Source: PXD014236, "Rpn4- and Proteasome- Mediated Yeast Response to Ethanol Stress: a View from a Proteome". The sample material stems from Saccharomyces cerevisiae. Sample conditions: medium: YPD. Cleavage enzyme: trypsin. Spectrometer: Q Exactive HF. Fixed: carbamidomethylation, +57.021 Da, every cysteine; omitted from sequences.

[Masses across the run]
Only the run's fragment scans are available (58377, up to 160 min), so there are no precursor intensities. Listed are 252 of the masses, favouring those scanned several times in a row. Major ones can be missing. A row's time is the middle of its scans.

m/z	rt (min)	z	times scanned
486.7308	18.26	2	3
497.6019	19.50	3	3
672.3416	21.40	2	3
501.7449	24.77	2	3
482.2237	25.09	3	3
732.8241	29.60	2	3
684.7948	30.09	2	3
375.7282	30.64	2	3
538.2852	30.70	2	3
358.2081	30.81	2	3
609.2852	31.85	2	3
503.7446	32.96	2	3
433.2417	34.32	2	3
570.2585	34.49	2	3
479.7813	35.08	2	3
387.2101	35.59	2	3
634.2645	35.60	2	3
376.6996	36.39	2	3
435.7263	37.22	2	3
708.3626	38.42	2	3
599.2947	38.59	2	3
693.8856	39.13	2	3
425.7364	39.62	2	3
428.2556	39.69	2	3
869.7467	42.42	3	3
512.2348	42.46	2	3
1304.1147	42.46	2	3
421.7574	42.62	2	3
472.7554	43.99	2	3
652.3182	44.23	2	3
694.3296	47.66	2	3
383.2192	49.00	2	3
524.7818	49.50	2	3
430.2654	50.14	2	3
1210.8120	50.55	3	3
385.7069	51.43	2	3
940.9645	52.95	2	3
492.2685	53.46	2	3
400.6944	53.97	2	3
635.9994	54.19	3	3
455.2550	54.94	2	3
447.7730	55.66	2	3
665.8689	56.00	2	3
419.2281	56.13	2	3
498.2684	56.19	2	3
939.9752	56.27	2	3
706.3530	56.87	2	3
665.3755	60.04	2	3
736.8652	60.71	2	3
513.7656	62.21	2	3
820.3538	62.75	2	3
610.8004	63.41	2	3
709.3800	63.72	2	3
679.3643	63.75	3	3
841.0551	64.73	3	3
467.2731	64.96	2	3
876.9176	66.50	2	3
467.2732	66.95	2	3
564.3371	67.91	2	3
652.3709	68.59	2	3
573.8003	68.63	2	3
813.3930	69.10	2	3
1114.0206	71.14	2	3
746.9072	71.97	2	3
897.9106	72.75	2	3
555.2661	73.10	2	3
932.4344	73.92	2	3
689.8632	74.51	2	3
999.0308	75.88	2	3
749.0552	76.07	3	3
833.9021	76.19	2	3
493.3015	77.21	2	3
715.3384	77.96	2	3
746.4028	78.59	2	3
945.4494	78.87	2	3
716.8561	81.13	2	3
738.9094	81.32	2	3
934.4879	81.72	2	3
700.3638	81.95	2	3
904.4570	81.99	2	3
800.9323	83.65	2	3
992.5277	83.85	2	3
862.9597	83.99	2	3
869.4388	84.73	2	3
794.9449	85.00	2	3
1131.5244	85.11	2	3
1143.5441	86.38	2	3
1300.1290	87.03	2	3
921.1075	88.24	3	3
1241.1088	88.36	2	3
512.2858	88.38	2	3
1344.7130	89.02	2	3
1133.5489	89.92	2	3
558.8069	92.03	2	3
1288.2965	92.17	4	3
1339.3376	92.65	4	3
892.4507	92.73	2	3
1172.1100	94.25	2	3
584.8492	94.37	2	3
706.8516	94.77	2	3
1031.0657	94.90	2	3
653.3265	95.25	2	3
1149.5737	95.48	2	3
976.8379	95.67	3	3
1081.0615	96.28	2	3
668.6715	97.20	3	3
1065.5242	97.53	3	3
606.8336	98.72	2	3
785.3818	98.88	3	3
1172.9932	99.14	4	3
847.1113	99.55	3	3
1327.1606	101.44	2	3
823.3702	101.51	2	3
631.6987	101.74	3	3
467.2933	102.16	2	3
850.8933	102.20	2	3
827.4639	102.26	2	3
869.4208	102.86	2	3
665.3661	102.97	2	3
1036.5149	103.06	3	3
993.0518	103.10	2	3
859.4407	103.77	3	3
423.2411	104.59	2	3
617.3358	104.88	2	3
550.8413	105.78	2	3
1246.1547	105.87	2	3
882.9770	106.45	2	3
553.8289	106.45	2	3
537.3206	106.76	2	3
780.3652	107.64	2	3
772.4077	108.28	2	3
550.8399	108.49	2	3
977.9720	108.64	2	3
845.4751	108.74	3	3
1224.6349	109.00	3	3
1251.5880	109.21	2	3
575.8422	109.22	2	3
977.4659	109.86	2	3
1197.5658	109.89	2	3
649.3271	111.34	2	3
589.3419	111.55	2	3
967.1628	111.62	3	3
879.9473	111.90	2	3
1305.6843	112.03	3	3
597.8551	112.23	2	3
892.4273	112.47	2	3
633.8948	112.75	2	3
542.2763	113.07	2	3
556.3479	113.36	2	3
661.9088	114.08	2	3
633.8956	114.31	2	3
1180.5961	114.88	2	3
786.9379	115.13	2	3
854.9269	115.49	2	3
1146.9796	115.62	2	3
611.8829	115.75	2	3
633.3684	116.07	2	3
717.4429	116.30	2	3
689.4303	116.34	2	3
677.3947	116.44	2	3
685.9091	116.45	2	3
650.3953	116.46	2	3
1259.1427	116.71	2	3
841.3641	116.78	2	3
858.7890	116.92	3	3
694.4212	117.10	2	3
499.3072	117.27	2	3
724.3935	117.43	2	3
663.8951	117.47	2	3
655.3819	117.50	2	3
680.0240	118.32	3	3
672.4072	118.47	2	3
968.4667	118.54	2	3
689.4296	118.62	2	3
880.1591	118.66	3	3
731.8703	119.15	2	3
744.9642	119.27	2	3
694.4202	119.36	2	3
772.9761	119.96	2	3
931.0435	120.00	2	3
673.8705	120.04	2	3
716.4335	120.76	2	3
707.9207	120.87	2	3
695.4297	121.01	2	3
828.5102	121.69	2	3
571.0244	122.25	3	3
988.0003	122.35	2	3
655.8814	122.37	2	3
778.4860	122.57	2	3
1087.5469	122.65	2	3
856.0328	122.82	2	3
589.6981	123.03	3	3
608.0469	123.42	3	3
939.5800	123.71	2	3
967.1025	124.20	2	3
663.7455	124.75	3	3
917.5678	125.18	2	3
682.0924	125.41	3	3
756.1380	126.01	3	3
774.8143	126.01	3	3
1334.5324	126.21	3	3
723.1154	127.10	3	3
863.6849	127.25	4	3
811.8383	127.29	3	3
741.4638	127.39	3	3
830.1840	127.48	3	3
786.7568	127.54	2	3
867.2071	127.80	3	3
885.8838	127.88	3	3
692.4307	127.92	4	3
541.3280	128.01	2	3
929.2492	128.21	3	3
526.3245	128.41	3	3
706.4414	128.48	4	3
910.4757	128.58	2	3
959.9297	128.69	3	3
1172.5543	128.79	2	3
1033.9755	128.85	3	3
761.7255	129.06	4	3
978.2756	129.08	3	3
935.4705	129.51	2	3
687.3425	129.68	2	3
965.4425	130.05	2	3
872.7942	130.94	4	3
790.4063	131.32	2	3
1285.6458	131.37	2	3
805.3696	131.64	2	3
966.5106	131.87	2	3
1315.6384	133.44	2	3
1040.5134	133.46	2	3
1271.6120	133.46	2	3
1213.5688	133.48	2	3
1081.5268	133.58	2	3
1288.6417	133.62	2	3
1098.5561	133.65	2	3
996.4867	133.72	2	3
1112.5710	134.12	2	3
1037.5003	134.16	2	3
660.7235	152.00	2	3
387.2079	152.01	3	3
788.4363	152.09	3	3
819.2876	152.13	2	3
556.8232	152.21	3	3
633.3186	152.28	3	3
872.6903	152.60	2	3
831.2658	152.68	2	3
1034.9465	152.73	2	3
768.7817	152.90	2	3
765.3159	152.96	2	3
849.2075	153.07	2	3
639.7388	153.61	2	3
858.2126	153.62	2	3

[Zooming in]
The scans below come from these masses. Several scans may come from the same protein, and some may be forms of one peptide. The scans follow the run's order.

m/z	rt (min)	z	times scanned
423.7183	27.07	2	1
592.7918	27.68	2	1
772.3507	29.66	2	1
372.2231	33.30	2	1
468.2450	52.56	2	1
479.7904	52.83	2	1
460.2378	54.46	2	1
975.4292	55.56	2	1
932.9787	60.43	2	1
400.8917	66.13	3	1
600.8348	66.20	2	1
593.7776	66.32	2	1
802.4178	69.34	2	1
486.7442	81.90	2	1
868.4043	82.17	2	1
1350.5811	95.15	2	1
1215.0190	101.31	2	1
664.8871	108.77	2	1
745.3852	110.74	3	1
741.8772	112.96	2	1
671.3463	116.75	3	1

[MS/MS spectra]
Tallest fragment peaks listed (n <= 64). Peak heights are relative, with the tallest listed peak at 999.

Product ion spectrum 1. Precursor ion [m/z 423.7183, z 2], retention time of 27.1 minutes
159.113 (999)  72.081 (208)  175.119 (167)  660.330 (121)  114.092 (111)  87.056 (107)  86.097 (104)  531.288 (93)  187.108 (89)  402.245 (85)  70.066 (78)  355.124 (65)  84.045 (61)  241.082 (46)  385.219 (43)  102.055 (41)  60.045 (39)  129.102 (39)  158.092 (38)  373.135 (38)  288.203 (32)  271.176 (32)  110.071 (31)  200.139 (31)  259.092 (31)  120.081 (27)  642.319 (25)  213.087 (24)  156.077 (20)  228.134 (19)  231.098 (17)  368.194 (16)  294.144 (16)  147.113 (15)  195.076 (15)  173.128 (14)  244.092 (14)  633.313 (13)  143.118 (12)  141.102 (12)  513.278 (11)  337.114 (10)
Candidates, best first: {"SVEENLR": 0.99}
Explained peaks:
159.113 (999)[a2]  72.081 (208)[immonium V]  175.119 (167)[y1]  660.330 (121)[y5]  114.092 (111)[unknown]  87.056 (107)[immonium N]  86.097 (104)[immonium L/I]  531.288 (93)[y4]  187.108 (89)[b2]  402.245 (85)[y3]  70.066 (78)[unknown]  355.124 (65)[int EEN-H2O]  84.045 (61)[immonium E-H2O]  241.082 (46)[int EE-H2O]  385.219 (43)[y3-NH3]  102.055 (41)[immonium E]  60.045 (39)[a1]  129.102 (39)[unknown]  158.092 (38)[y1-NH3]  373.135 (38)[int EEN]  288.203 (32)[y2]  271.176 (32)[y2-NH3]  110.071 (31)[unknown]  200.139 (31)[int NL-CO]  259.092 (31)[int EE]  120.081 (27)[unknown]  642.319 (25)[y5-H2O]  213.087 (24)[unknown]  156.077 (20)[unknown]  228.134 (19)[int NL]  231.098 (17)[int EE-CO]  368.194 (16)[unknown]  294.144 (16)[unknown]  147.113 (15)[unknown]  195.076 (15)[unknown]  173.128 (14)[unknown]  244.092 (14)[int EN]  633.313 (13)[unknown]  143.118 (12)[unknown]  141.102 (12)[unknown]  513.278 (11)[y4-H2O]  337.114 (10)[unknown]

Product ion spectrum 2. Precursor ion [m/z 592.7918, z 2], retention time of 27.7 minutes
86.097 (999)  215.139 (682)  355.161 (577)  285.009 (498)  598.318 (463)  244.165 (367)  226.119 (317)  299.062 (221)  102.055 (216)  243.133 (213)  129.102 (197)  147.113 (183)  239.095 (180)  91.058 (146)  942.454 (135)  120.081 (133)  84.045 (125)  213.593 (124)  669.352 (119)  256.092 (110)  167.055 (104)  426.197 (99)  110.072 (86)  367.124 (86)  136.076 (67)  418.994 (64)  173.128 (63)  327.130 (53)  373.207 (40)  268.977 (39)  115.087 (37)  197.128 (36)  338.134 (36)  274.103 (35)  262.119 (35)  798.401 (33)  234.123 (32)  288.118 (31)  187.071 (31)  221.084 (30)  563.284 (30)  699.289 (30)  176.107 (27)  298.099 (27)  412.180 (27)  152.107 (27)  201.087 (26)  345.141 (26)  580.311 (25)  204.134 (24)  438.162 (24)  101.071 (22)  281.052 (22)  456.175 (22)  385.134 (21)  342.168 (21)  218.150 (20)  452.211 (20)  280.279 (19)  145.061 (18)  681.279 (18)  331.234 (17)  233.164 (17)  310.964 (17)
Candidates, best first: {"LEGSEAPQEPK": 0.99}
Explained peaks:
86.097 (999)[immonium L/I]  215.139 (682)[a2]  355.161 (577)[int PQE]  285.009 (498)[unknown]  598.318 (463)[y5]  244.165 (367)[y2]  226.119 (317)[int PQ]  299.062 (221)[unknown]  102.055 (216)[immonium E]  243.133 (213)[b2]  129.102 (197)[y1-H2O]  147.113 (183)[y1]  239.095 (180)[unknown]  91.058 (146)[unknown]  942.454 (135)[y9]  120.081 (133)[unknown]  84.045 (125)[immonium E-H2O]  213.593 (124)[unknown]  669.352 (119)[y6]  256.092 (110)[int EGS-H2O]  167.055 (104)[unknown]  426.197 (99)[int EAPQ]  110.072 (86)[unknown]  367.124 (86)[unknown]  136.076 (67)[unknown]  418.994 (64)[unknown]  173.128 (63)[unknown]  327.130 (53)[unknown]  373.207 (40)[y3]  268.977 (39)[unknown]  115.087 (37)[unknown]  197.128 (36)[unknown]  338.134 (36)[unknown]  274.103 (35)[int EGS]  262.119 (35)[unknown]  798.401 (33)[y7]  234.123 (32)[unknown]  288.118 (31)[int SEA]  187.071 (31)[int EG]  221.084 (30)[unknown]  563.284 (30)[unknown]  699.289 (30)[unknown]  176.107 (27)[unknown]  298.099 (27)[unknown]  412.180 (27)[unknown]  152.107 (27)[unknown]  201.087 (26)[int EA]  345.141 (26)[int GSEA]  580.311 (25)[y5-H2O]  204.134 (24)[unknown]  438.162 (24)[unknown]  101.071 (22)[immonium Q]  281.052 (22)[unknown]  456.175 (22)[unknown]  385.134 (21)[unknown]  342.168 (21)[unknown]  218.150 (20)[unknown]  452.211 (20)[int PQEP]  280.279 (19)[unknown]  145.061 (18)[int GS]  681.279 (18)[unknown]  331.234 (17)[unknown]  233.164 (17)[unknown]  310.964 (17)[unknown]

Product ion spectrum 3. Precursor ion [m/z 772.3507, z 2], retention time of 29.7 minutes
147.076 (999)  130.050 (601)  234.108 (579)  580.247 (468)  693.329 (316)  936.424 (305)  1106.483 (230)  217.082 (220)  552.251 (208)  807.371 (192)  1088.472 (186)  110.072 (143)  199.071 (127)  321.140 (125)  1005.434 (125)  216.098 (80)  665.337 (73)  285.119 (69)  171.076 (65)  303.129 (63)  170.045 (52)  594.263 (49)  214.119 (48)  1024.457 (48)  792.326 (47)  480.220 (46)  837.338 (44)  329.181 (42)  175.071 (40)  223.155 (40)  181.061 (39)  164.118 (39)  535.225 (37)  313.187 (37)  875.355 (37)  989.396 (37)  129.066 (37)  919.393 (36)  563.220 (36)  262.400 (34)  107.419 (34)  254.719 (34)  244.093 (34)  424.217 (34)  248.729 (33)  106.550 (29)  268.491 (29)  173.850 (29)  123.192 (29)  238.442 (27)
Candidates, best first: {"VNNDHINESTVSSQ": 0.99}
Explained peaks:
147.076 (999)[y1]  130.050 (601)[y1-NH3]  234.108 (579)[y2]  580.247 (468)[b5]  693.329 (316)[b6]  936.424 (305)[b8]  1106.483 (230)[b10-H2O]  217.082 (220)[y2-NH3]  552.251 (208)[a5]  807.371 (192)[b7]  1088.472 (186)[unknown]  110.072 (143)[immonium H]  199.071 (127)[unknown]  321.140 (125)[y3]  1005.434 (125)[b9-H2O]  216.098 (80)[y2-H2O]  665.337 (73)[a6]  285.119 (69)[unknown]  171.076 (65)[unknown]  303.129 (63)[y3-H2O]  170.045 (52)[unknown]  594.263 (49)[unknown]  214.119 (48)[b2]  1024.457 (48)[unknown]  792.326 (47)[unknown]  480.220 (46)[int NDHI]  837.338 (44)[unknown]  329.181 (42)[unknown]  175.071 (40)[int SS]  223.155 (40)[unknown]  181.061 (39)[unknown]  164.118 (39)[unknown]  535.225 (37)[unknown]  313.187 (37)[unknown]  875.355 (37)[unknown]  989.396 (37)[unknown]  129.066 (37)[y1-H2O]  919.393 (36)[b8-NH3]  563.220 (36)[b5-NH3]  262.400 (34)[unknown]  107.419 (34)[unknown]  254.719 (34)[unknown]  244.093 (34)[int NE]  424.217 (34)[unknown]  248.729 (33)[unknown]  106.550 (29)[unknown]  268.491 (29)[unknown]  173.850 (29)[unknown]  123.192 (29)[unknown]  238.442 (27)[unknown]

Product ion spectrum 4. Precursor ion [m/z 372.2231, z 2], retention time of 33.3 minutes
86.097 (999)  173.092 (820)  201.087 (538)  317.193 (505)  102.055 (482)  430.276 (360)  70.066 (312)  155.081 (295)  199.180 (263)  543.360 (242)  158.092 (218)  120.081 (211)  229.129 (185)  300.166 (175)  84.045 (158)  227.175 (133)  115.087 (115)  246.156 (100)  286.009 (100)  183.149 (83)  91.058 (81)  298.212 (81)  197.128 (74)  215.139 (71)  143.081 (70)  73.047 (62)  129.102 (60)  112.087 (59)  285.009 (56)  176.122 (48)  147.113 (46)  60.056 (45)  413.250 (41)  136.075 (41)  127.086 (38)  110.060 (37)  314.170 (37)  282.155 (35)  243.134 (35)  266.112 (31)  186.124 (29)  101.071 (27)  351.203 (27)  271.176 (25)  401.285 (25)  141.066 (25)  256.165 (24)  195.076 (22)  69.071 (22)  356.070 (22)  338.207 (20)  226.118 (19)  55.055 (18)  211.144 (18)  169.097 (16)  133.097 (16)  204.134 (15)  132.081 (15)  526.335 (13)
Candidates, best first: {"AELIAAR": 0.90}
Explained peaks:
86.097 (999)[immonium L/I]  173.092 (820)[a2]  201.087 (538)[b2]  317.193 (505)[y3]  102.055 (482)[immonium E]  430.276 (360)[y4]  70.066 (312)[unknown]  155.081 (295)[unknown]  199.180 (263)[int LI-CO]  543.360 (242)[y5]  158.092 (218)[y1-NH3]  120.081 (211)[unknown]  229.129 (185)[y2-NH3]  300.166 (175)[y3-NH3]  84.045 (158)[immonium E-H2O]  227.175 (133)[int LI]  115.087 (115)[int AA-CO]  246.156 (100)[y2]  286.009 (100)[unknown]  183.149 (83)[unknown]  91.058 (81)[unknown]  298.212 (81)[int LIA]  197.128 (74)[unknown]  215.139 (71)[int EL-CO]  143.081 (70)[int AA]  73.047 (62)[unknown]  129.102 (60)[unknown]  112.087 (59)[immonium R-NH3]  285.009 (56)[unknown]  176.122 (48)[unknown]  147.113 (46)[unknown]  60.056 (45)[unknown]  413.250 (41)[y4-NH3]  136.075 (41)[unknown]  127.086 (38)[unknown]  110.060 (37)[unknown]  314.170 (37)[b3]  282.155 (35)[unknown]  243.134 (35)[int EL]  266.112 (31)[unknown]  186.124 (29)[unknown]  101.071 (27)[unknown]  351.203 (27)[unknown]  271.176 (25)[unknown]  401.285 (25)[unknown]  141.066 (25)[unknown]  256.165 (24)[int IAA]  195.076 (22)[unknown]  69.071 (22)[unknown]  356.070 (22)[unknown]  338.207 (20)[unknown]  226.118 (19)[unknown]  55.055 (18)[unknown]  211.144 (18)[unknown]  169.097 (16)[unknown]  133.097 (16)[unknown]  204.134 (15)[unknown]  132.081 (15)[unknown]  526.335 (13)[y5-NH3]

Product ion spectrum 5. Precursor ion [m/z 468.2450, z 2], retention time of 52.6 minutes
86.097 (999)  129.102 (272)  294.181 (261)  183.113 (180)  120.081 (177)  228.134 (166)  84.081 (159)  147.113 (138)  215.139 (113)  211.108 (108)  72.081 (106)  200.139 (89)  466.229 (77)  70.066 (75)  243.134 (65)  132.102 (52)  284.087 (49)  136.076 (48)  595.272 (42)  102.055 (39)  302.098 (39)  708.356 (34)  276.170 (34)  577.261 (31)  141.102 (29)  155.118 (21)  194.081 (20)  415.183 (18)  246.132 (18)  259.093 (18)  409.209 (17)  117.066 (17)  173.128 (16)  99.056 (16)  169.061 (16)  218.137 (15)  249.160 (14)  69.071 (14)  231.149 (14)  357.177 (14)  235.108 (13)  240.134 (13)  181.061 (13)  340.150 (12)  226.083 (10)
Candidates, best first: {"LNLEGDFK": 0.99}
Explained peaks:
86.097 (999)[immonium L/I]  129.102 (272)[y1-H2O]  294.181 (261)[y2]  183.113 (180)[unknown]  120.081 (177)[immonium F]  228.134 (166)[b2]  84.081 (159)[immonium K-NH3]  147.113 (138)[y1]  215.139 (113)[int LE-CO]  211.108 (108)[b2-NH3]  72.081 (106)[unknown]  200.139 (89)[a2]  466.229 (77)[y4]  70.066 (75)[unknown]  243.134 (65)[int LE]  132.102 (52)[unknown]  284.087 (49)[int EGD-H2O]  136.076 (48)[unknown]  595.272 (42)[y5]  102.055 (39)[immonium E]  302.098 (39)[int EGD]  708.356 (34)[y6]  276.170 (34)[y2-H2O]  577.261 (31)[y5-H2O]  141.102 (29)[unknown]  155.118 (21)[unknown]  194.081 (20)[unknown]  415.183 (18)[int LEGD]  246.132 (18)[unknown]  259.093 (18)[unknown]  409.209 (17)[y3]  117.066 (17)[unknown]  173.128 (16)[unknown]  99.056 (16)[unknown]  169.061 (16)[unknown]  218.137 (15)[unknown]  249.160 (14)[unknown]  69.071 (14)[unknown]  231.149 (14)[unknown]  357.177 (14)[int NLE]  235.108 (13)[unknown]  240.134 (13)[unknown]  181.061 (13)[unknown]  340.150 (12)[unknown]  226.083 (10)[unknown]

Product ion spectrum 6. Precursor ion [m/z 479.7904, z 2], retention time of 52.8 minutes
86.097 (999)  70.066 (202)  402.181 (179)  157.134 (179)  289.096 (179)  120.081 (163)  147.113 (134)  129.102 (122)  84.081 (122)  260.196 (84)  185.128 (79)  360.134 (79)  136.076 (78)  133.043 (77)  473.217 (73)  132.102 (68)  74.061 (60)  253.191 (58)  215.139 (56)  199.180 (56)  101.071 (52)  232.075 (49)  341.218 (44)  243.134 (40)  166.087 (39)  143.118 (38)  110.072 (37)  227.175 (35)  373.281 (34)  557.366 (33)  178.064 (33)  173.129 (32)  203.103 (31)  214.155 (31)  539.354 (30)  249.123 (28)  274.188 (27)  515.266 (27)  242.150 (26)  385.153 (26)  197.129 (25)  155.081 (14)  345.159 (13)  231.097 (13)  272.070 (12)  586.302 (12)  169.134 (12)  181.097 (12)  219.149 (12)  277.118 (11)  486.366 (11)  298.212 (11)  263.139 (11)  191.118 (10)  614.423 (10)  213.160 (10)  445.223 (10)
Candidates, best first: {"LACQLILK": 0.99}
Explained peaks:
86.097 (999)[immonium L/I]  70.066 (202)[unknown]  402.181 (179)[int CQL]  157.134 (179)[a2]  289.096 (179)[int CQ]  120.081 (163)[unknown]  147.113 (134)[y1]  129.102 (122)[y1-H2O]  84.081 (122)[immonium K-NH3]  260.196 (84)[y2]  185.128 (79)[b2]  360.134 (79)[int ACQ]  136.076 (78)[unknown]  133.043 (77)[immonium C(cam)]  473.217 (73)[b4]  132.102 (68)[unknown]  74.061 (60)[unknown]  253.191 (58)[unknown]  215.139 (56)[unknown]  199.180 (56)[int LI-CO]  101.071 (52)[immonium Q]  232.075 (49)[int AC]  341.218 (44)[unknown]  243.134 (40)[unknown]  166.087 (39)[unknown]  143.118 (38)[unknown]  110.072 (37)[unknown]  227.175 (35)[int LI]  373.281 (34)[y3]  557.366 (33)[unknown]  178.064 (33)[unknown]  173.129 (32)[unknown]  203.103 (31)[unknown]  214.155 (31)[int QL-CO]  539.354 (30)[unknown]  249.123 (28)[unknown]  274.188 (27)[unknown]  515.266 (27)[int CQLI]  242.150 (26)[int QL]  385.153 (26)[unknown]  197.129 (25)[unknown]  155.081 (14)[unknown]  345.159 (13)[b3]  231.097 (13)[unknown]  272.070 (12)[unknown]  586.302 (12)[b5]  169.134 (12)[unknown]  181.097 (12)[unknown]  219.149 (12)[unknown]  277.118 (11)[unknown]  486.366 (11)[y4]  298.212 (11)[unknown]  263.139 (11)[unknown]  191.118 (10)[unknown]  614.423 (10)[y5]  213.160 (10)[unknown]  445.223 (10)[a4]

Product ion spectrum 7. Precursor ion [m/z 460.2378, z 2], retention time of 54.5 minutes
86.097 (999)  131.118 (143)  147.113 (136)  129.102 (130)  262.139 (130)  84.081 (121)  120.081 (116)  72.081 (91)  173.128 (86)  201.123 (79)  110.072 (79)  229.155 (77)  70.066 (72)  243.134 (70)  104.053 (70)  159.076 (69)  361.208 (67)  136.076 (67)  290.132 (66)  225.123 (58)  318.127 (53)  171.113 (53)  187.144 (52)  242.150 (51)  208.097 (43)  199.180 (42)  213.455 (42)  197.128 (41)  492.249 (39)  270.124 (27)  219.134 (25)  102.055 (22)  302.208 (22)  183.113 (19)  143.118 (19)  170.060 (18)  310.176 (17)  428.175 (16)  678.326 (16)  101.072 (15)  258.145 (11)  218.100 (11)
Candidates, best first: {"LQWMVDK": 0.99}
Explained peaks:
86.097 (999)[immonium L/I]  131.118 (143)[unknown]  147.113 (136)[y1]  129.102 (130)[y1-H2O]  262.139 (130)[y2]  84.081 (121)[immonium K-NH3]  120.081 (116)[unknown]  72.081 (91)[immonium V]  173.128 (86)[unknown]  201.123 (79)[unknown]  110.072 (79)[unknown]  229.155 (77)[unknown]  70.066 (72)[unknown]  243.134 (70)[unknown]  104.053 (70)[immonium M]  159.076 (69)[unknown]  361.208 (67)[y3]  136.076 (67)[unknown]  290.132 (66)[int WM-CO]  225.123 (58)[b2-NH3]  318.127 (53)[int WM]  171.113 (53)[unknown]  187.144 (52)[unknown]  242.150 (51)[b2]  208.097 (43)[unknown]  199.180 (42)[unknown]  213.455 (42)[unknown]  197.128 (41)[unknown]  492.249 (39)[y4]  270.124 (27)[unknown]  219.134 (25)[unknown]  102.055 (22)[unknown]  302.208 (22)[unknown]  183.113 (19)[unknown]  143.118 (19)[unknown]  170.060 (18)[unknown]  310.176 (17)[unknown]  428.175 (16)[unknown]  678.326 (16)[y5]  101.072 (15)[immonium Q]  258.145 (11)[unknown]  218.100 (11)[unknown]

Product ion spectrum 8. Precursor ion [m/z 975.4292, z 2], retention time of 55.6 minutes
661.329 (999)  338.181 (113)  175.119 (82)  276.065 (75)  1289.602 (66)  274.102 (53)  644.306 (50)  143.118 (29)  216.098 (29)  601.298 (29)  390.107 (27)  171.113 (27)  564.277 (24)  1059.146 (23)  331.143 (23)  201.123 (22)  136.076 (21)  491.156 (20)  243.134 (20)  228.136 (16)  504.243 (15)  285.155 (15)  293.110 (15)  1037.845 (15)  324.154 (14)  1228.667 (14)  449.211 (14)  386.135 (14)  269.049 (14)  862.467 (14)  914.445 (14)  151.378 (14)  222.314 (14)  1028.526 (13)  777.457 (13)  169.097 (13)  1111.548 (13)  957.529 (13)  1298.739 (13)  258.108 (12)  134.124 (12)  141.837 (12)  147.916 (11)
Candidates, best first: {"AVCDNTPSIDTDPPEYR": 0.90}
Explained peaks:
661.329 (999)[y5]  338.181 (113)[y2]  175.119 (82)[y1]  276.065 (75)[int CD]  1289.602 (66)[y11]  274.102 (53)[unknown]  644.306 (50)[y5-NH3]  143.118 (29)[a2]  216.098 (29)[int NT]  601.298 (29)[unknown]  390.107 (27)[int CDN]  171.113 (27)[b2]  564.277 (24)[y4]  1059.146 (23)[unknown]  331.143 (23)[b3]  201.123 (22)[int SI]  136.076 (21)[immonium Y]  491.156 (20)[int CDNT]  243.134 (20)[unknown]  228.136 (16)[unknown]  504.243 (15)[unknown]  285.155 (15)[unknown]  293.110 (15)[unknown]  1037.845 (15)[unknown]  324.154 (14)[int PPE]  1228.667 (14)[unknown]  449.211 (14)[y3-H2O]  386.135 (14)[unknown]  269.049 (14)[unknown]  862.467 (14)[unknown]  914.445 (14)[unknown]  151.378 (14)[unknown]  222.314 (14)[unknown]  1028.526 (13)[unknown]  777.457 (13)[unknown]  169.097 (13)[unknown]  1111.548 (13)[unknown]  957.529 (13)[unknown]  1298.739 (13)[unknown]  258.108 (12)[unknown]  134.124 (12)[unknown]  141.837 (12)[unknown]  147.916 (11)[unknown]

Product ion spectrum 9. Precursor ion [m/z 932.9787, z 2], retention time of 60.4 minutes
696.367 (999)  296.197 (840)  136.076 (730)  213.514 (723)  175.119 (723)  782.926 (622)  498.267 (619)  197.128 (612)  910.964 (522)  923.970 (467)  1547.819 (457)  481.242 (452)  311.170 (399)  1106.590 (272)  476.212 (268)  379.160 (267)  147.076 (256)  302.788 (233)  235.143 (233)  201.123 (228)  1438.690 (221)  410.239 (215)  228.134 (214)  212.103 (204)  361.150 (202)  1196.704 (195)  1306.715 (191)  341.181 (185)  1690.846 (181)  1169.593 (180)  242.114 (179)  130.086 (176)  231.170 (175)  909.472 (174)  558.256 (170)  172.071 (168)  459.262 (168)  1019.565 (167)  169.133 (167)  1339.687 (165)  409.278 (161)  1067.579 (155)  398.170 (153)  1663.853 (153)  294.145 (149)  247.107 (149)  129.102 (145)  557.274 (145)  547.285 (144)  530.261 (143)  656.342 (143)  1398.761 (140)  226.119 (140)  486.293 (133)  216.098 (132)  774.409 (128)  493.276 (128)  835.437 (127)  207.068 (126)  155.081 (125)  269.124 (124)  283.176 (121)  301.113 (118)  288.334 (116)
Candidates, best first: {"(ac)-SGNPGSSLSALRPTPPER": 0.90}
Explained peaks:
696.367 (999)[y6]  296.197 (840)[unknown]  136.076 (730)[unknown]  213.514 (723)[unknown]  175.119 (723)[y1]  782.926 (622)[y15++]  498.267 (619)[y4]  197.128 (612)[unknown]  910.964 (522)[unknown]  923.970 (467)[parent-H2O++]  1547.819 (457)[y15-NH3]  481.242 (452)[y4-NH3]  311.170 (399)[unknown]  1106.590 (272)[y10-NH3]  476.212 (268)[unknown]  379.160 (267)[unknown]  147.076 (256)[unknown]  302.788 (233)[unknown]  235.143 (233)[unknown]  201.123 (228)[unknown]  1438.690 (221)[unknown]  410.239 (215)[unknown]  228.134 (214)[unknown]  212.103 (204)[unknown]  361.150 (202)[unknown]  1196.704 (195)[unknown]  1306.715 (191)[y12-NH3]  341.181 (185)[unknown]  1690.846 (181)[b17]  1169.593 (180)[b12]  242.114 (179)[int PGS]  130.086 (176)[unknown]  231.170 (175)[unknown]  909.472 (174)[unknown]  558.256 (170)[unknown]  172.071 (168)[unknown]  459.262 (168)[unknown]  1019.565 (167)[y9-NH3]  169.133 (167)[unknown]  1339.687 (165)[unknown]  409.278 (161)[unknown]  1067.579 (155)[unknown]  398.170 (153)[b4]  1663.853 (153)[unknown]  294.145 (149)[unknown]  247.107 (149)[unknown]  129.102 (145)[unknown]  557.274 (145)[unknown]  547.285 (144)[unknown]  530.261 (143)[unknown]  656.342 (143)[unknown]  1398.761 (140)[unknown]  226.119 (140)[unknown]  486.293 (133)[unknown]  216.098 (132)[unknown]  774.409 (128)[y15-NH3++]  493.276 (128)[unknown]  835.437 (127)[y7-NH3]  207.068 (126)[unknown]  155.081 (125)[unknown]  269.124 (124)[int GNP]  283.176 (121)[unknown]  301.113 (118)[b3]  288.334 (116)[unknown]

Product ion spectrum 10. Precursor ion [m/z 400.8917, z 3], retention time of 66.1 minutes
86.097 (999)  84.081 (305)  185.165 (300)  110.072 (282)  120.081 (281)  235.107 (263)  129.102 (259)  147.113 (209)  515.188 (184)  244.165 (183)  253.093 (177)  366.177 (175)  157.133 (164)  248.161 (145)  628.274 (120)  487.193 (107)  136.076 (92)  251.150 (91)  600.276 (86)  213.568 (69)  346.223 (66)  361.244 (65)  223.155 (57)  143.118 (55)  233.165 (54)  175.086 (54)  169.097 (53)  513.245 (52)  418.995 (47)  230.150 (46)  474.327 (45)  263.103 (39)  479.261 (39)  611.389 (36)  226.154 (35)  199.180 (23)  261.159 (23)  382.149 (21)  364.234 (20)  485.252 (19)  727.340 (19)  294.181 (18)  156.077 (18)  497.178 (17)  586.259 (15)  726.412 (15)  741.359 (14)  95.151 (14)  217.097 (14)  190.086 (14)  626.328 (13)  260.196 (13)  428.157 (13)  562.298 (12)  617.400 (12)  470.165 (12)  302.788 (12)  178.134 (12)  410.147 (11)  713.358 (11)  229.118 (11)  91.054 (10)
Candidates, best first: {"LVDFDHLITK": 0.95}
Explained peaks:
86.097 (999)[immonium L/I]  84.081 (305)[immonium K-NH3]  185.165 (300)[a2]  110.072 (282)[immonium H]  120.081 (281)[immonium F]  235.107 (263)[int DF-CO]  129.102 (259)[y1-H2O]  147.113 (209)[y1]  515.188 (184)[int DFDH]  244.165 (183)[unknown]  253.093 (177)[int DH]  366.177 (175)[int DHL]  157.133 (164)[unknown]  248.161 (145)[y2]  628.274 (120)[unknown]  487.193 (107)[unknown]  136.076 (92)[unknown]  251.150 (91)[int HL]  600.276 (86)[unknown]  213.568 (69)[unknown]  346.223 (66)[unknown]  361.244 (65)[y3]  223.155 (57)[int HL-CO]  143.118 (55)[unknown]  233.165 (54)[unknown]  175.086 (54)[unknown]  169.097 (53)[unknown]  513.245 (52)[int FDHL]  418.995 (47)[unknown]  230.150 (46)[y2-H2O]  474.327 (45)[y4]  263.103 (39)[int DF]  479.261 (39)[int DHLI]  611.389 (36)[y5]  226.154 (35)[unknown]  199.180 (23)[unknown]  261.159 (23)[unknown]  382.149 (21)[unknown]  364.234 (20)[int HLI]  485.252 (19)[unknown]  727.340 (19)[b6]  294.181 (18)[unknown]  156.077 (18)[unknown]  497.178 (17)[unknown]  586.259 (15)[unknown]  726.412 (15)[y6]  741.359 (14)[unknown]  95.151 (14)[unknown]  217.097 (14)[unknown]  190.086 (14)[unknown]  626.328 (13)[unknown]  260.196 (13)[unknown]  428.157 (13)[unknown]  562.298 (12)[unknown]  617.400 (12)[unknown]  470.165 (12)[unknown]  302.788 (12)[unknown]  178.134 (12)[unknown]  410.147 (11)[unknown]  713.358 (11)[unknown]  229.118 (11)[unknown]  91.054 (10)[unknown]

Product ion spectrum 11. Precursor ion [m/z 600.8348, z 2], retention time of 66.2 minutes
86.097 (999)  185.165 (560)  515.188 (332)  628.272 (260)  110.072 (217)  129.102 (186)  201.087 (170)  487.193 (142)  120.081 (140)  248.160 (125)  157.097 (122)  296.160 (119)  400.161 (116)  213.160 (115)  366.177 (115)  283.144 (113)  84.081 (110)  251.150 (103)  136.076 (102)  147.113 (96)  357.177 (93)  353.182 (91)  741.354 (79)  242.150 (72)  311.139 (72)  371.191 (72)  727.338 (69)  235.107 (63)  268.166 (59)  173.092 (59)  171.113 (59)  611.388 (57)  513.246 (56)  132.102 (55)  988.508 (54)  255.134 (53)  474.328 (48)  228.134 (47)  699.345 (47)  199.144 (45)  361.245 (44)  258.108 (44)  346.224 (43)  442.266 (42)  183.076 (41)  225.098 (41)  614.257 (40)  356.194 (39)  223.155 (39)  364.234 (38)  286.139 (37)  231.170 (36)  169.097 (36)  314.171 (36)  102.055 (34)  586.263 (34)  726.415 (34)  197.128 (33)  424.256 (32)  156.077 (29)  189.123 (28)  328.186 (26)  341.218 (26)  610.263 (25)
The same neutral mass as scan 10, in a different charge state and at about the same time. Recurring here: that scan's b6, y1, y2, y3, y4, y5 and y6.
Candidates, best first: {"LVDFDHLITK": 0.98}
Explained peaks:
86.097 (999)[immonium L/I]  185.165 (560)[a2]  515.188 (332)[int DFDH]  628.272 (260)[unknown]  110.072 (217)[immonium H]  129.102 (186)[y1-H2O]  201.087 (170)[unknown]  487.193 (142)[unknown]  120.081 (140)[immonium F]  248.160 (125)[y2]  157.097 (122)[unknown]  296.160 (119)[unknown]  400.161 (116)[int FDH]  213.160 (115)[b2]  366.177 (115)[int DHL]  283.144 (113)[unknown]  84.081 (110)[immonium K-NH3]  251.150 (103)[int HL]  136.076 (102)[unknown]  147.113 (96)[y1]  357.177 (93)[unknown]  353.182 (91)[unknown]  741.354 (79)[unknown]  242.150 (72)[unknown]  311.139 (72)[unknown]  371.191 (72)[unknown]  727.338 (69)[b6]  235.107 (63)[unknown]  268.166 (59)[unknown]  173.092 (59)[unknown]  171.113 (59)[unknown]  611.388 (57)[y5]  513.246 (56)[int FDHL]  132.102 (55)[unknown]  988.508 (54)[y8]  255.134 (53)[unknown]  474.328 (48)[y4]  228.134 (47)[unknown]  699.345 (47)[a6]  199.144 (45)[unknown]  361.245 (44)[y3]  258.108 (44)[unknown]  346.224 (43)[unknown]  442.266 (42)[unknown]  183.076 (41)[unknown]  225.098 (41)[unknown]  614.257 (40)[unknown]  356.194 (39)[unknown]  223.155 (39)[int HL-CO]  364.234 (38)[int HLI]  286.139 (37)[unknown]  231.170 (36)[unknown]  169.097 (36)[unknown]  314.171 (36)[unknown]  102.055 (34)[unknown]  586.263 (34)[unknown]  726.415 (34)[y6]  197.128 (33)[unknown]  424.256 (32)[unknown]  156.077 (29)[unknown]  189.123 (28)[unknown]  328.186 (26)[b3]  341.218 (26)[unknown]  610.263 (25)[unknown]

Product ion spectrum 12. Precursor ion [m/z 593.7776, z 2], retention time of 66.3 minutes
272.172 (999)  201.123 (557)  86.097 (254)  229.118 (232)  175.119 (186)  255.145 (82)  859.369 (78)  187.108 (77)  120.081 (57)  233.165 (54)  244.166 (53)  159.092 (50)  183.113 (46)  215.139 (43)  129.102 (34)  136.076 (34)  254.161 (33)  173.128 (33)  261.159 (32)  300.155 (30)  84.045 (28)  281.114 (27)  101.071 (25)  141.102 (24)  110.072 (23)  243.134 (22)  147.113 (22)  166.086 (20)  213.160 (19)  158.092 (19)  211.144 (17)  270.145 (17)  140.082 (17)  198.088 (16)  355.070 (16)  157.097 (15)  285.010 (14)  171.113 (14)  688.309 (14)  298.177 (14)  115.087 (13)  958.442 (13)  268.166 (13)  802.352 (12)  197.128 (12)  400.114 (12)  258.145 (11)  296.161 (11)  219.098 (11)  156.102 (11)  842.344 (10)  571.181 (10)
Candidates, best first: {"DLVGNWDDPR": 0.99}
Explained peaks:
272.172 (999)[y2]  201.123 (557)[a2]  86.097 (254)[immonium L/I]  229.118 (232)[b2]  175.119 (186)[y1]  255.145 (82)[y2-NH3]  859.369 (78)[y7]  187.108 (77)[unknown]  120.081 (57)[unknown]  233.165 (54)[unknown]  244.166 (53)[unknown]  159.092 (50)[immonium W]  183.113 (46)[unknown]  215.139 (43)[unknown]  129.102 (34)[int VG-CO]  136.076 (34)[unknown]  254.161 (33)[y2-H2O]  173.128 (33)[unknown]  261.159 (32)[unknown]  300.155 (30)[unknown]  84.045 (28)[unknown]  281.114 (27)[unknown]  101.071 (25)[unknown]  141.102 (24)[unknown]  110.072 (23)[unknown]  243.134 (22)[unknown]  147.113 (22)[unknown]  166.086 (20)[unknown]  213.160 (19)[int LV]  158.092 (19)[y1-NH3]  211.144 (17)[unknown]  270.145 (17)[unknown]  140.082 (17)[unknown]  198.088 (16)[unknown]  355.070 (16)[unknown]  157.097 (15)[int VG]  285.010 (14)[unknown]  171.113 (14)[unknown]  688.309 (14)[y5]  298.177 (14)[unknown]  115.087 (13)[unknown]  958.442 (13)[y8]  268.166 (13)[unknown]  802.352 (12)[y6]  197.128 (12)[unknown]  400.114 (12)[unknown]  258.145 (11)[unknown]  296.161 (11)[unknown]  219.098 (11)[unknown]  156.102 (11)[unknown]  842.344 (10)[y7-NH3]  571.181 (10)[unknown]

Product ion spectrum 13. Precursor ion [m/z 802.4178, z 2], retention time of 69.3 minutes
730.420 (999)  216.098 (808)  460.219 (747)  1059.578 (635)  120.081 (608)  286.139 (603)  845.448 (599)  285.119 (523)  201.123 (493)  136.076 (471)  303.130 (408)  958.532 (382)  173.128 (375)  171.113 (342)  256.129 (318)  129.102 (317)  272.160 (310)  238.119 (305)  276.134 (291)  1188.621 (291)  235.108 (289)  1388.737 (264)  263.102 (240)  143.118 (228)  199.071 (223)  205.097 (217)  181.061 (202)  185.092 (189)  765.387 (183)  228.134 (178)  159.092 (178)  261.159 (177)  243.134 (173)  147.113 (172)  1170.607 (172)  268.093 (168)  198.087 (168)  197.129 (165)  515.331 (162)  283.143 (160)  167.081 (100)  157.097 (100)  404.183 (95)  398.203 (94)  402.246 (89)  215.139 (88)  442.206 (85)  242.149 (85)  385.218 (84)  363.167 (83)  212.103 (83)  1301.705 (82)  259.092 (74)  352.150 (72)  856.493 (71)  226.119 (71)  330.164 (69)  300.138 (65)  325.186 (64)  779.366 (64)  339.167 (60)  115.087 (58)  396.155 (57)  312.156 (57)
Candidates, best first: {"SQSLETLDSQLNLR": 0.99}
Explained peaks:
730.420 (999)[y6]  216.098 (808)[b2]  460.219 (747)[unknown]  1059.578 (635)[y9]  120.081 (608)[unknown]  286.139 (603)[unknown]  845.448 (599)[y7]  285.119 (523)[b3-H2O]  201.123 (493)[unknown]  136.076 (471)[unknown]  303.130 (408)[b3]  958.532 (382)[y8]  173.128 (375)[unknown]  171.113 (342)[unknown]  256.129 (318)[unknown]  129.102 (317)[unknown]  272.160 (310)[unknown]  238.119 (305)[unknown]  276.134 (291)[unknown]  1188.621 (291)[y10]  235.108 (289)[unknown]  1388.737 (264)[y12]  263.102 (240)[unknown]  143.118 (228)[unknown]  199.071 (223)[b2-NH3]  205.097 (217)[unknown]  181.061 (202)[unknown]  185.092 (189)[unknown]  765.387 (183)[unknown]  228.134 (178)[unknown]  159.092 (178)[unknown]  261.159 (177)[unknown]  243.134 (173)[unknown]  147.113 (172)[unknown]  1170.607 (172)[y10-H2O]  268.093 (168)[unknown]  198.087 (168)[b2-H2O]  197.129 (165)[unknown]  515.331 (162)[y4]  283.143 (160)[unknown]  167.081 (100)[unknown]  157.097 (100)[unknown]  404.183 (95)[unknown]  398.203 (94)[b4-H2O]  402.246 (89)[y3]  215.139 (88)[unknown]  442.206 (85)[unknown]  242.149 (85)[unknown]  385.218 (84)[y3-NH3]  363.167 (83)[unknown]  212.103 (83)[unknown]  1301.705 (82)[y11]  259.092 (74)[unknown]  352.150 (72)[unknown]  856.493 (71)[unknown]  226.119 (71)[unknown]  330.164 (69)[int SLE]  300.138 (65)[unknown]  325.186 (64)[unknown]  779.366 (64)[unknown]  339.167 (60)[unknown]  115.087 (58)[unknown]  396.155 (57)[unknown]  312.156 (57)[int SLE-H2O]

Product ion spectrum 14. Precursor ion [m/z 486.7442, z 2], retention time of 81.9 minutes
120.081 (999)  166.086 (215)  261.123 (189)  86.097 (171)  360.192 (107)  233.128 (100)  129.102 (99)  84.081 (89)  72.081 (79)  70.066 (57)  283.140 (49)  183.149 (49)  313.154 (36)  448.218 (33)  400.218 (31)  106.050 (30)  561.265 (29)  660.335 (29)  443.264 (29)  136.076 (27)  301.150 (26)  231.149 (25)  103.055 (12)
Candidates, best first: {"DGKPYVFF": 0.98}
Explained peaks:
120.081 (999)[immonium F]  166.086 (215)[y1]  261.123 (189)[int PY]  86.097 (171)[unknown]  360.192 (107)[int PYV]  233.128 (100)[int PY-CO]  129.102 (99)[unknown]  84.081 (89)[immonium K-NH3]  72.081 (79)[immonium V]  70.066 (57)[immonium P]  283.140 (49)[b3-H2O]  183.149 (49)[unknown]  313.154 (36)[y2]  448.218 (33)[unknown]  400.218 (31)[unknown]  106.050 (30)[unknown]  561.265 (29)[b5]  660.335 (29)[b6]  443.264 (29)[unknown]  136.076 (27)[immonium Y]  301.150 (26)[b3]  231.149 (25)[unknown]  103.055 (12)[unknown]

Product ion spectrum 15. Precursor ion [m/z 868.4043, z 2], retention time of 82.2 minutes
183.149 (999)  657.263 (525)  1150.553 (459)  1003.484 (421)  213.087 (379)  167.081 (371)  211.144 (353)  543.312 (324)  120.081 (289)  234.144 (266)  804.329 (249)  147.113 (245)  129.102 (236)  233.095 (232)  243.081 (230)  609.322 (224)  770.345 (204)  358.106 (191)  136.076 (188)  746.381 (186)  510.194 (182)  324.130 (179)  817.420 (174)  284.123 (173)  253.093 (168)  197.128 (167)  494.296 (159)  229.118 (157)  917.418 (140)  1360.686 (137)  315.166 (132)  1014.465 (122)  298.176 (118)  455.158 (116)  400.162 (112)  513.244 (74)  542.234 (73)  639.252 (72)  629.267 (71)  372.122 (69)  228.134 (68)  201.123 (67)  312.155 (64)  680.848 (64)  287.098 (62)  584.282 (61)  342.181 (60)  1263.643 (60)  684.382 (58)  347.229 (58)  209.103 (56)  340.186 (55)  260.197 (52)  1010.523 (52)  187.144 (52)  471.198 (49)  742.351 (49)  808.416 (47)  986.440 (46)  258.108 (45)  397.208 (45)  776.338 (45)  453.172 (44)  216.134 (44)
Candidates, best first: {"EMDPIFGEAHDFLSK": 0.99}
Explained peaks:
183.149 (999)[unknown]  657.263 (525)[unknown]  1150.553 (459)[y10]  1003.484 (421)[y9]  213.087 (379)[unknown]  167.081 (371)[unknown]  211.144 (353)[unknown]  543.312 (324)[unknown]  120.081 (289)[immonium F]  234.144 (266)[y2]  804.329 (249)[unknown]  147.113 (245)[y1]  129.102 (236)[y1-H2O]  233.095 (232)[a2]  243.081 (230)[b2-H2O]  609.322 (224)[y5]  770.345 (204)[unknown]  358.106 (191)[b3-H2O]  136.076 (188)[unknown]  746.381 (186)[y6]  510.194 (182)[unknown]  324.130 (179)[int AHD]  817.420 (174)[y7]  284.123 (173)[unknown]  253.093 (168)[unknown]  197.128 (167)[unknown]  494.296 (159)[y4]  229.118 (157)[unknown]  917.418 (140)[unknown]  1360.686 (137)[y12]  315.166 (132)[unknown]  1014.465 (122)[unknown]  298.176 (118)[unknown]  455.158 (116)[b4-H2O]  400.162 (112)[int HDF]  513.244 (74)[int HDFL]  542.234 (73)[unknown]  639.252 (72)[unknown]  629.267 (71)[unknown]  372.122 (69)[unknown]  228.134 (68)[unknown]  201.123 (67)[unknown]  312.155 (64)[unknown]  680.848 (64)[y12++]  287.098 (62)[unknown]  584.282 (61)[unknown]  342.181 (60)[unknown]  1263.643 (60)[y11]  684.382 (58)[unknown]  347.229 (58)[y3]  209.103 (56)[unknown]  340.186 (55)[unknown]  260.197 (52)[unknown]  1010.523 (52)[unknown]  187.144 (52)[unknown]  471.198 (49)[int AHDF]  742.351 (49)[unknown]  808.416 (47)[unknown]  986.440 (46)[unknown]  258.108 (45)[int GEA]  397.208 (45)[unknown]  776.338 (45)[unknown]  453.172 (44)[int EAHD]  216.134 (44)[y2-H2O]

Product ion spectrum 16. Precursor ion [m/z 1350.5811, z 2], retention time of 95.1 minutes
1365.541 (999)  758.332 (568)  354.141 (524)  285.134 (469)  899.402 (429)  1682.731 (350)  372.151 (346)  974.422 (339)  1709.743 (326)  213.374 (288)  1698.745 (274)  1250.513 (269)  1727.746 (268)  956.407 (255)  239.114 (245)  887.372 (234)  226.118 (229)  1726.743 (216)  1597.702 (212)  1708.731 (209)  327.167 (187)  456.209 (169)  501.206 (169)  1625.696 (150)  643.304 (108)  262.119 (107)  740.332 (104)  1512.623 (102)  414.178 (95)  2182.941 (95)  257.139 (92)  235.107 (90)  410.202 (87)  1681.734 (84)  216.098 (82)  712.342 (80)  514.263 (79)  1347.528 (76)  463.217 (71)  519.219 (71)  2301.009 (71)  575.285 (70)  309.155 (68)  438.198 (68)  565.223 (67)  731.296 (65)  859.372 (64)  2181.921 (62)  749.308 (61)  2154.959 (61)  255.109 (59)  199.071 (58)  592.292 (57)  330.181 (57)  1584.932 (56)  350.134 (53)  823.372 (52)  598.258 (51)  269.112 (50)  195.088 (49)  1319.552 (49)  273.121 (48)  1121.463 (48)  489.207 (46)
Candidates, best first: {"DRLEEDESFEDFLTPQTEFHTD": 0.70, "DRLEEDEFSEDFLTPQTEFHTD": 0.30}
These differ by one swap of neighbours.
Explained peaks, assuming the first:
1365.541 (999)[b11]  758.332 (568)[b6]  354.141 (524)[y3-H2O]  285.134 (469)[int FH]  899.402 (429)[unknown]  1682.731 (350)[unknown]  372.151 (346)[y3]  974.422 (339)[unknown]  1709.743 (326)[b14-H2O isotope]  213.374 (288)[unknown]  1698.745 (274)[a14]  1250.513 (269)[b10]  1727.746 (268)[b14 isotope]  956.407 (255)[unknown]  239.114 (245)[int HT]  887.372 (234)[b7]  226.118 (229)[int PQ]  1726.743 (216)[b14]  1597.702 (212)[a13]  1708.731 (209)[b14-H2O]  327.167 (187)[int TPQ]  456.209 (169)[int PQTE]  501.206 (169)[y4-H2O]  1625.696 (150)[b13]  643.304 (108)[b5]  262.119 (107)[unknown]  740.332 (104)[int PQTEFH]  1512.623 (102)[b12]  414.178 (95)[int EFH]  2182.941 (95)[unknown]  257.139 (92)[int FH-CO]  235.107 (90)[int SF]  410.202 (87)[unknown]  1681.734 (84)[unknown]  216.098 (82)[unknown]  712.342 (80)[unknown]  514.263 (79)[b4]  1347.528 (76)[b11-H2O]  463.217 (71)[unknown]  519.219 (71)[y4]  2301.009 (71)[unknown]  575.285 (70)[unknown]  309.155 (68)[int TPQ-H2O]  438.198 (68)[unknown]  565.223 (67)[unknown]  731.296 (65)[y6-H2O]  859.372 (64)[a7]  2181.921 (62)[unknown]  749.308 (61)[y6]  2154.959 (61)[unknown]  255.109 (59)[b2-NH3]  199.071 (58)[unknown]  592.292 (57)[unknown]  330.181 (57)[unknown]  1584.932 (56)[unknown]  350.134 (53)[unknown]  823.372 (52)[unknown]  598.258 (51)[unknown]  269.112 (50)[unknown]  195.088 (49)[unknown]  1319.552 (49)[unknown]  273.121 (48)[unknown]  1121.463 (48)[b9]  489.207 (46)[unknown]

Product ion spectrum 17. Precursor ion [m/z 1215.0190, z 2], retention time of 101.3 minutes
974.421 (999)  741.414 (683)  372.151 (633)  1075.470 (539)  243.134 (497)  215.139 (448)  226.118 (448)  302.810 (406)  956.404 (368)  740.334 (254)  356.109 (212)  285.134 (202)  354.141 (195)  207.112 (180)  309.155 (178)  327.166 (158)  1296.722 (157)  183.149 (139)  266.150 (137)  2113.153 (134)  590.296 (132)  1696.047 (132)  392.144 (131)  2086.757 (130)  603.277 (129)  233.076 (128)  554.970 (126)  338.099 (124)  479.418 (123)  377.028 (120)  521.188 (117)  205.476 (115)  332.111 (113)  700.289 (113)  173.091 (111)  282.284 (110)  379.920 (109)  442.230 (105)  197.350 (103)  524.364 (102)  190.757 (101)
Candidates, best first: {"LEEDESFEDFLTPQTEFHTD": 0.60}
Explained peaks:
974.421 (999)[y8]  741.414 (683)[unknown]  372.151 (633)[y3]  1075.470 (539)[y9]  243.134 (497)[b2]  215.139 (448)[a2]  226.118 (448)[unknown]  302.810 (406)[unknown]  956.404 (368)[y8-H2O]  740.334 (254)[int PQTEFH]  356.109 (212)[unknown]  285.134 (202)[unknown]  354.141 (195)[y3-H2O]  207.112 (180)[unknown]  309.155 (178)[int TPQ-H2O]  327.166 (158)[int TPQ]  1296.722 (157)[unknown]  183.149 (139)[unknown]  266.150 (137)[unknown]  2113.153 (134)[unknown]  590.296 (132)[unknown]  1696.047 (132)[unknown]  392.144 (131)[int FED]  2086.757 (130)[unknown]  603.277 (129)[int PQTEF]  233.076 (128)[unknown]  554.970 (126)[unknown]  338.099 (124)[unknown]  479.418 (123)[unknown]  377.028 (120)[unknown]  521.188 (117)[unknown]  205.476 (115)[unknown]  332.111 (113)[int DES]  700.289 (113)[unknown]  173.091 (111)[unknown]  282.284 (110)[unknown]  379.920 (109)[unknown]  442.230 (105)[unknown]  197.350 (103)[unknown]  524.364 (102)[unknown]  190.757 (101)[unknown]

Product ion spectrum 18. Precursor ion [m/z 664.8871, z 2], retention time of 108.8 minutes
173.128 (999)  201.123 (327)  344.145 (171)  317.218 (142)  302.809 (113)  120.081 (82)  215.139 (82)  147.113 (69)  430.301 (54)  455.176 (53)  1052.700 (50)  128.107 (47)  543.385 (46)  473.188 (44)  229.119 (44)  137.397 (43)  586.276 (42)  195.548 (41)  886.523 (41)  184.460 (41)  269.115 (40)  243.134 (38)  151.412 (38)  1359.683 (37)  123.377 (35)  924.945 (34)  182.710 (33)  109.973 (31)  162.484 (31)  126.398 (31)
Candidates, best first: {"SILEDLDLLGIK": 0.99}
Explained peaks:
173.128 (999)[a2]  201.123 (327)[b2]  344.145 (171)[int DLD]  317.218 (142)[y3]  302.809 (113)[unknown]  120.081 (82)[unknown]  215.139 (82)[int LE-CO]  147.113 (69)[y1]  430.301 (54)[y4]  455.176 (53)[unknown]  1052.700 (50)[unknown]  128.107 (47)[unknown]  543.385 (46)[y5]  473.188 (44)[int EDLD]  229.119 (44)[int DL]  137.397 (43)[unknown]  586.276 (42)[unknown]  195.548 (41)[unknown]  886.523 (41)[y8]  184.460 (41)[unknown]  269.115 (40)[unknown]  243.134 (38)[int LE]  151.412 (38)[unknown]  1359.683 (37)[unknown]  123.377 (35)[unknown]  924.945 (34)[unknown]  182.710 (33)[unknown]  109.973 (31)[unknown]  162.484 (31)[unknown]  126.398 (31)[unknown]

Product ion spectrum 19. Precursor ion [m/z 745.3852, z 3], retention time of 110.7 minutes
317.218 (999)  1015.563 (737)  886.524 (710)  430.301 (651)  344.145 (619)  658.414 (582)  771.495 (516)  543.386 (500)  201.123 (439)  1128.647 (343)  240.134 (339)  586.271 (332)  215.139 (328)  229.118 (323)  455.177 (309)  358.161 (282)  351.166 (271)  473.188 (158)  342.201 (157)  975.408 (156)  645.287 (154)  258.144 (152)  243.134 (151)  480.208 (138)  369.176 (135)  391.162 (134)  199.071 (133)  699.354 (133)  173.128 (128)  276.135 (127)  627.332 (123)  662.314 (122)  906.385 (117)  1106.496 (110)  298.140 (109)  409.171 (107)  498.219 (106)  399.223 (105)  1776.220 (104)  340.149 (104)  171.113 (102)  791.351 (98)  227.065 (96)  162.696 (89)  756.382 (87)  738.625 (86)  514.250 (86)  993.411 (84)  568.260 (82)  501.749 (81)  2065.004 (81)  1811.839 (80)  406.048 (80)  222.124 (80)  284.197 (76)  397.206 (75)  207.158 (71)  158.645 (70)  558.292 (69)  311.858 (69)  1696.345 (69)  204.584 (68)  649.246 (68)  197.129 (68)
Relative to scan 18, the neutral mass is about 905.37 Da heavier. Shared peaks include scan 18's y3, y4, y5 and y8. Moved by the same mass: that scan's b2 to 1106.496 (b9 here).
Candidates, best first: {"EKEEFQDSILEDLDLLGIK": 0.99}
Explained peaks:
317.218 (999)[y3]  1015.563 (737)[y9]  886.524 (710)[y8]  430.301 (651)[y4]  344.145 (619)[int DLD]  658.414 (582)[y6]  771.495 (516)[y7]  543.386 (500)[y5]  201.123 (439)[int SI]  1128.647 (343)[y10]  240.134 (339)[b2-H2O]  586.271 (332)[unknown]  215.139 (328)[int LE-CO]  229.118 (323)[int DL]  455.177 (309)[unknown]  358.161 (282)[int LED]  351.166 (271)[unknown]  473.188 (158)[int EDLD]  342.201 (157)[int LDL]  975.408 (156)[b8-H2O]  645.287 (154)[b5-H2O]  258.144 (152)[b2]  243.134 (151)[int LE]  480.208 (138)[unknown]  369.176 (135)[b3-H2O]  391.162 (134)[int FQD]  199.071 (133)[unknown]  699.354 (133)[unknown]  173.128 (128)[int SI-CO]  276.135 (127)[int FQ]  627.332 (123)[unknown]  662.314 (122)[unknown]  906.385 (117)[b7]  1106.496 (110)[b9]  298.140 (109)[unknown]  409.171 (107)[unknown]  498.219 (106)[b4-H2O]  399.223 (105)[int DLLG]  1776.220 (104)[unknown]  340.149 (104)[int LED-H2O]  171.113 (102)[int LG]  791.351 (98)[b6]  227.065 (96)[unknown]  162.696 (89)[unknown]  756.382 (87)[unknown]  738.625 (86)[unknown]  514.250 (86)[unknown]  993.411 (84)[b8]  568.260 (82)[unknown]  501.749 (81)[unknown]  2065.004 (81)[unknown]  1811.839 (80)[unknown]  406.048 (80)[unknown]  222.124 (80)[unknown]  284.197 (76)[int LLG]  397.206 (75)[unknown]  207.158 (71)[unknown]  158.645 (70)[unknown]  558.292 (69)[unknown]  311.858 (69)[unknown]  1696.345 (69)[unknown]  204.584 (68)[unknown]  649.246 (68)[unknown]  197.129 (68)[unknown]

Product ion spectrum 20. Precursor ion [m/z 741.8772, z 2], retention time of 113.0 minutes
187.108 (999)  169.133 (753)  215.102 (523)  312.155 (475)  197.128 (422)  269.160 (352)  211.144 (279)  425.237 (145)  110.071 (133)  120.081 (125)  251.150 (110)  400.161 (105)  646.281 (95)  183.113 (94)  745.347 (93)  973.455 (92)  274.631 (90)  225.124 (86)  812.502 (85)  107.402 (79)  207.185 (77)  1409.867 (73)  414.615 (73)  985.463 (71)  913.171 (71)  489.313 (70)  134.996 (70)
Candidates, best first: {"DVVPVDLVDFDHL": 0.90}
Explained peaks:
187.108 (999)[a2]  169.133 (753)[int VP-CO]  215.102 (523)[b2]  312.155 (475)[int PVD]  197.128 (422)[int VP]  269.160 (352)[y2]  211.144 (279)[unknown]  425.237 (145)[int PVDL]  110.071 (133)[immonium H]  120.081 (125)[immonium F]  251.150 (110)[y2-H2O]  400.161 (105)[int FDH]  646.281 (95)[y5]  183.113 (94)[unknown]  745.347 (93)[y6]  973.455 (92)[y8]  274.631 (90)[unknown]  225.124 (86)[unknown]  812.502 (85)[unknown]  107.402 (79)[unknown]  207.185 (77)[unknown]  1409.867 (73)[unknown]  414.615 (73)[unknown]  985.463 (71)[unknown]  913.171 (71)[unknown]  489.313 (70)[unknown]  134.996 (70)[unknown]

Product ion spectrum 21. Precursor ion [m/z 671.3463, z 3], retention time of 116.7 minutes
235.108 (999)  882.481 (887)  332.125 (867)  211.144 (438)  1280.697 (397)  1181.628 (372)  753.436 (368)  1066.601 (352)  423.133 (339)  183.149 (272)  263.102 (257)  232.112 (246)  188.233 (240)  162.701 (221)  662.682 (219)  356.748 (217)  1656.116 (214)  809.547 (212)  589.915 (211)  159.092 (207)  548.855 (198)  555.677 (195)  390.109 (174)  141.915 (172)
Candidates, best first: {"DFCVPIVDAIEGVTHALR": 0.90}
Explained peaks:
235.108 (999)[a2]  882.481 (887)[y8]  332.125 (867)[unknown]  211.144 (438)[int PI]  1280.697 (397)[y12]  1181.628 (372)[y11]  753.436 (368)[y7]  1066.601 (352)[y10]  423.133 (339)[b3]  183.149 (272)[int PI-CO]  263.102 (257)[b2]  232.112 (246)[unknown]  188.233 (240)[unknown]  162.701 (221)[unknown]  662.682 (219)[unknown]  356.748 (217)[unknown]  1656.116 (214)[unknown]  809.547 (212)[unknown]  589.915 (211)[unknown]  159.092 (207)[unknown]  548.855 (198)[unknown]  555.677 (195)[unknown]  390.109 (174)[unknown]  141.915 (172)[unknown]

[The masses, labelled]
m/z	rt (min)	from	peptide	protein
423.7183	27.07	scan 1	SVEENLR	GUS1
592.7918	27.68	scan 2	LEGSEAPQEPK	GUS1
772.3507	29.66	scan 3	VNNDHINESTVSSQ	TY2B-LR2 (or a close relative)
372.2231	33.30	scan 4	AELIAAR	GUS1
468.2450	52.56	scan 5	LNLEGDFK	GUS1
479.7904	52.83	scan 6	LACQLILK	TY2B-LR2 (or a close relative)
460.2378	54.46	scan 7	LQWMVDK	GUS1
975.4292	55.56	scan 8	AVCDNTPSIDTDPPEYR	TY2B-LR2 (or a close relative)
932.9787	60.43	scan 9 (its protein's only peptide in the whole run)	(ac)-SGNPGSSLSALRPTPPER	COX19 (rests on one peptide)
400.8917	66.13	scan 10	LVDFDHLITK	GUS1
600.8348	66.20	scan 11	LVDFDHLITK	GUS1
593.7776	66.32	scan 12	DLVGNWDDPR	GUS1
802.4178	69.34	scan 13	SQSLETLDSQLNLR	GUS1
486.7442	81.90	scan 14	DGKPYVFF	GUS1
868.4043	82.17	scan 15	EMDPIFGEAHDFLSK	GUS1
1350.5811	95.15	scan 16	DRLEEDESFEDFLTPQTEFHTD (uncertain)	GUS1, if the peptide is right
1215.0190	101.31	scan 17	LEEDESFEDFLTPQTEFHTD (uncertain)	GUS1, if the peptide is right
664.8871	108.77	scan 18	SILEDLDLLGIK	GUS1
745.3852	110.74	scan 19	EKEEFQDSILEDLDLLGIK	GUS1
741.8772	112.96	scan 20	DVVPVDLVDFDHL	GUS1
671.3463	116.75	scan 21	DFCVPIVDAIEGVTHALR	GUS1

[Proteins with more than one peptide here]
- Scans 1, 2, 4, 5, 7, 10, 11, 12, 13, 14, 15, 18, 19, 20 and 21: 14 peptides of Glutamate--tRNA ligase, cytoplasmic (GUS1, P46655). These scans cover residues 17-23, 95-108, 154-168, 248-266, 319-325, 383-400, 443-459, 523-533, 596-603, 617-632 and 686-693 of its 708 residues. Scans 16 and 17 may belong here too.
- Scans 3, 6 and 8: 3 peptides of Transposon Ty2-LR2 Gag-Pol polyprotein (TY2B-LR2, P0C2J5). These scans cover residues 304-311, 408-421 and 1103-1119 of its 1598 residues. Each could also come from a close relative.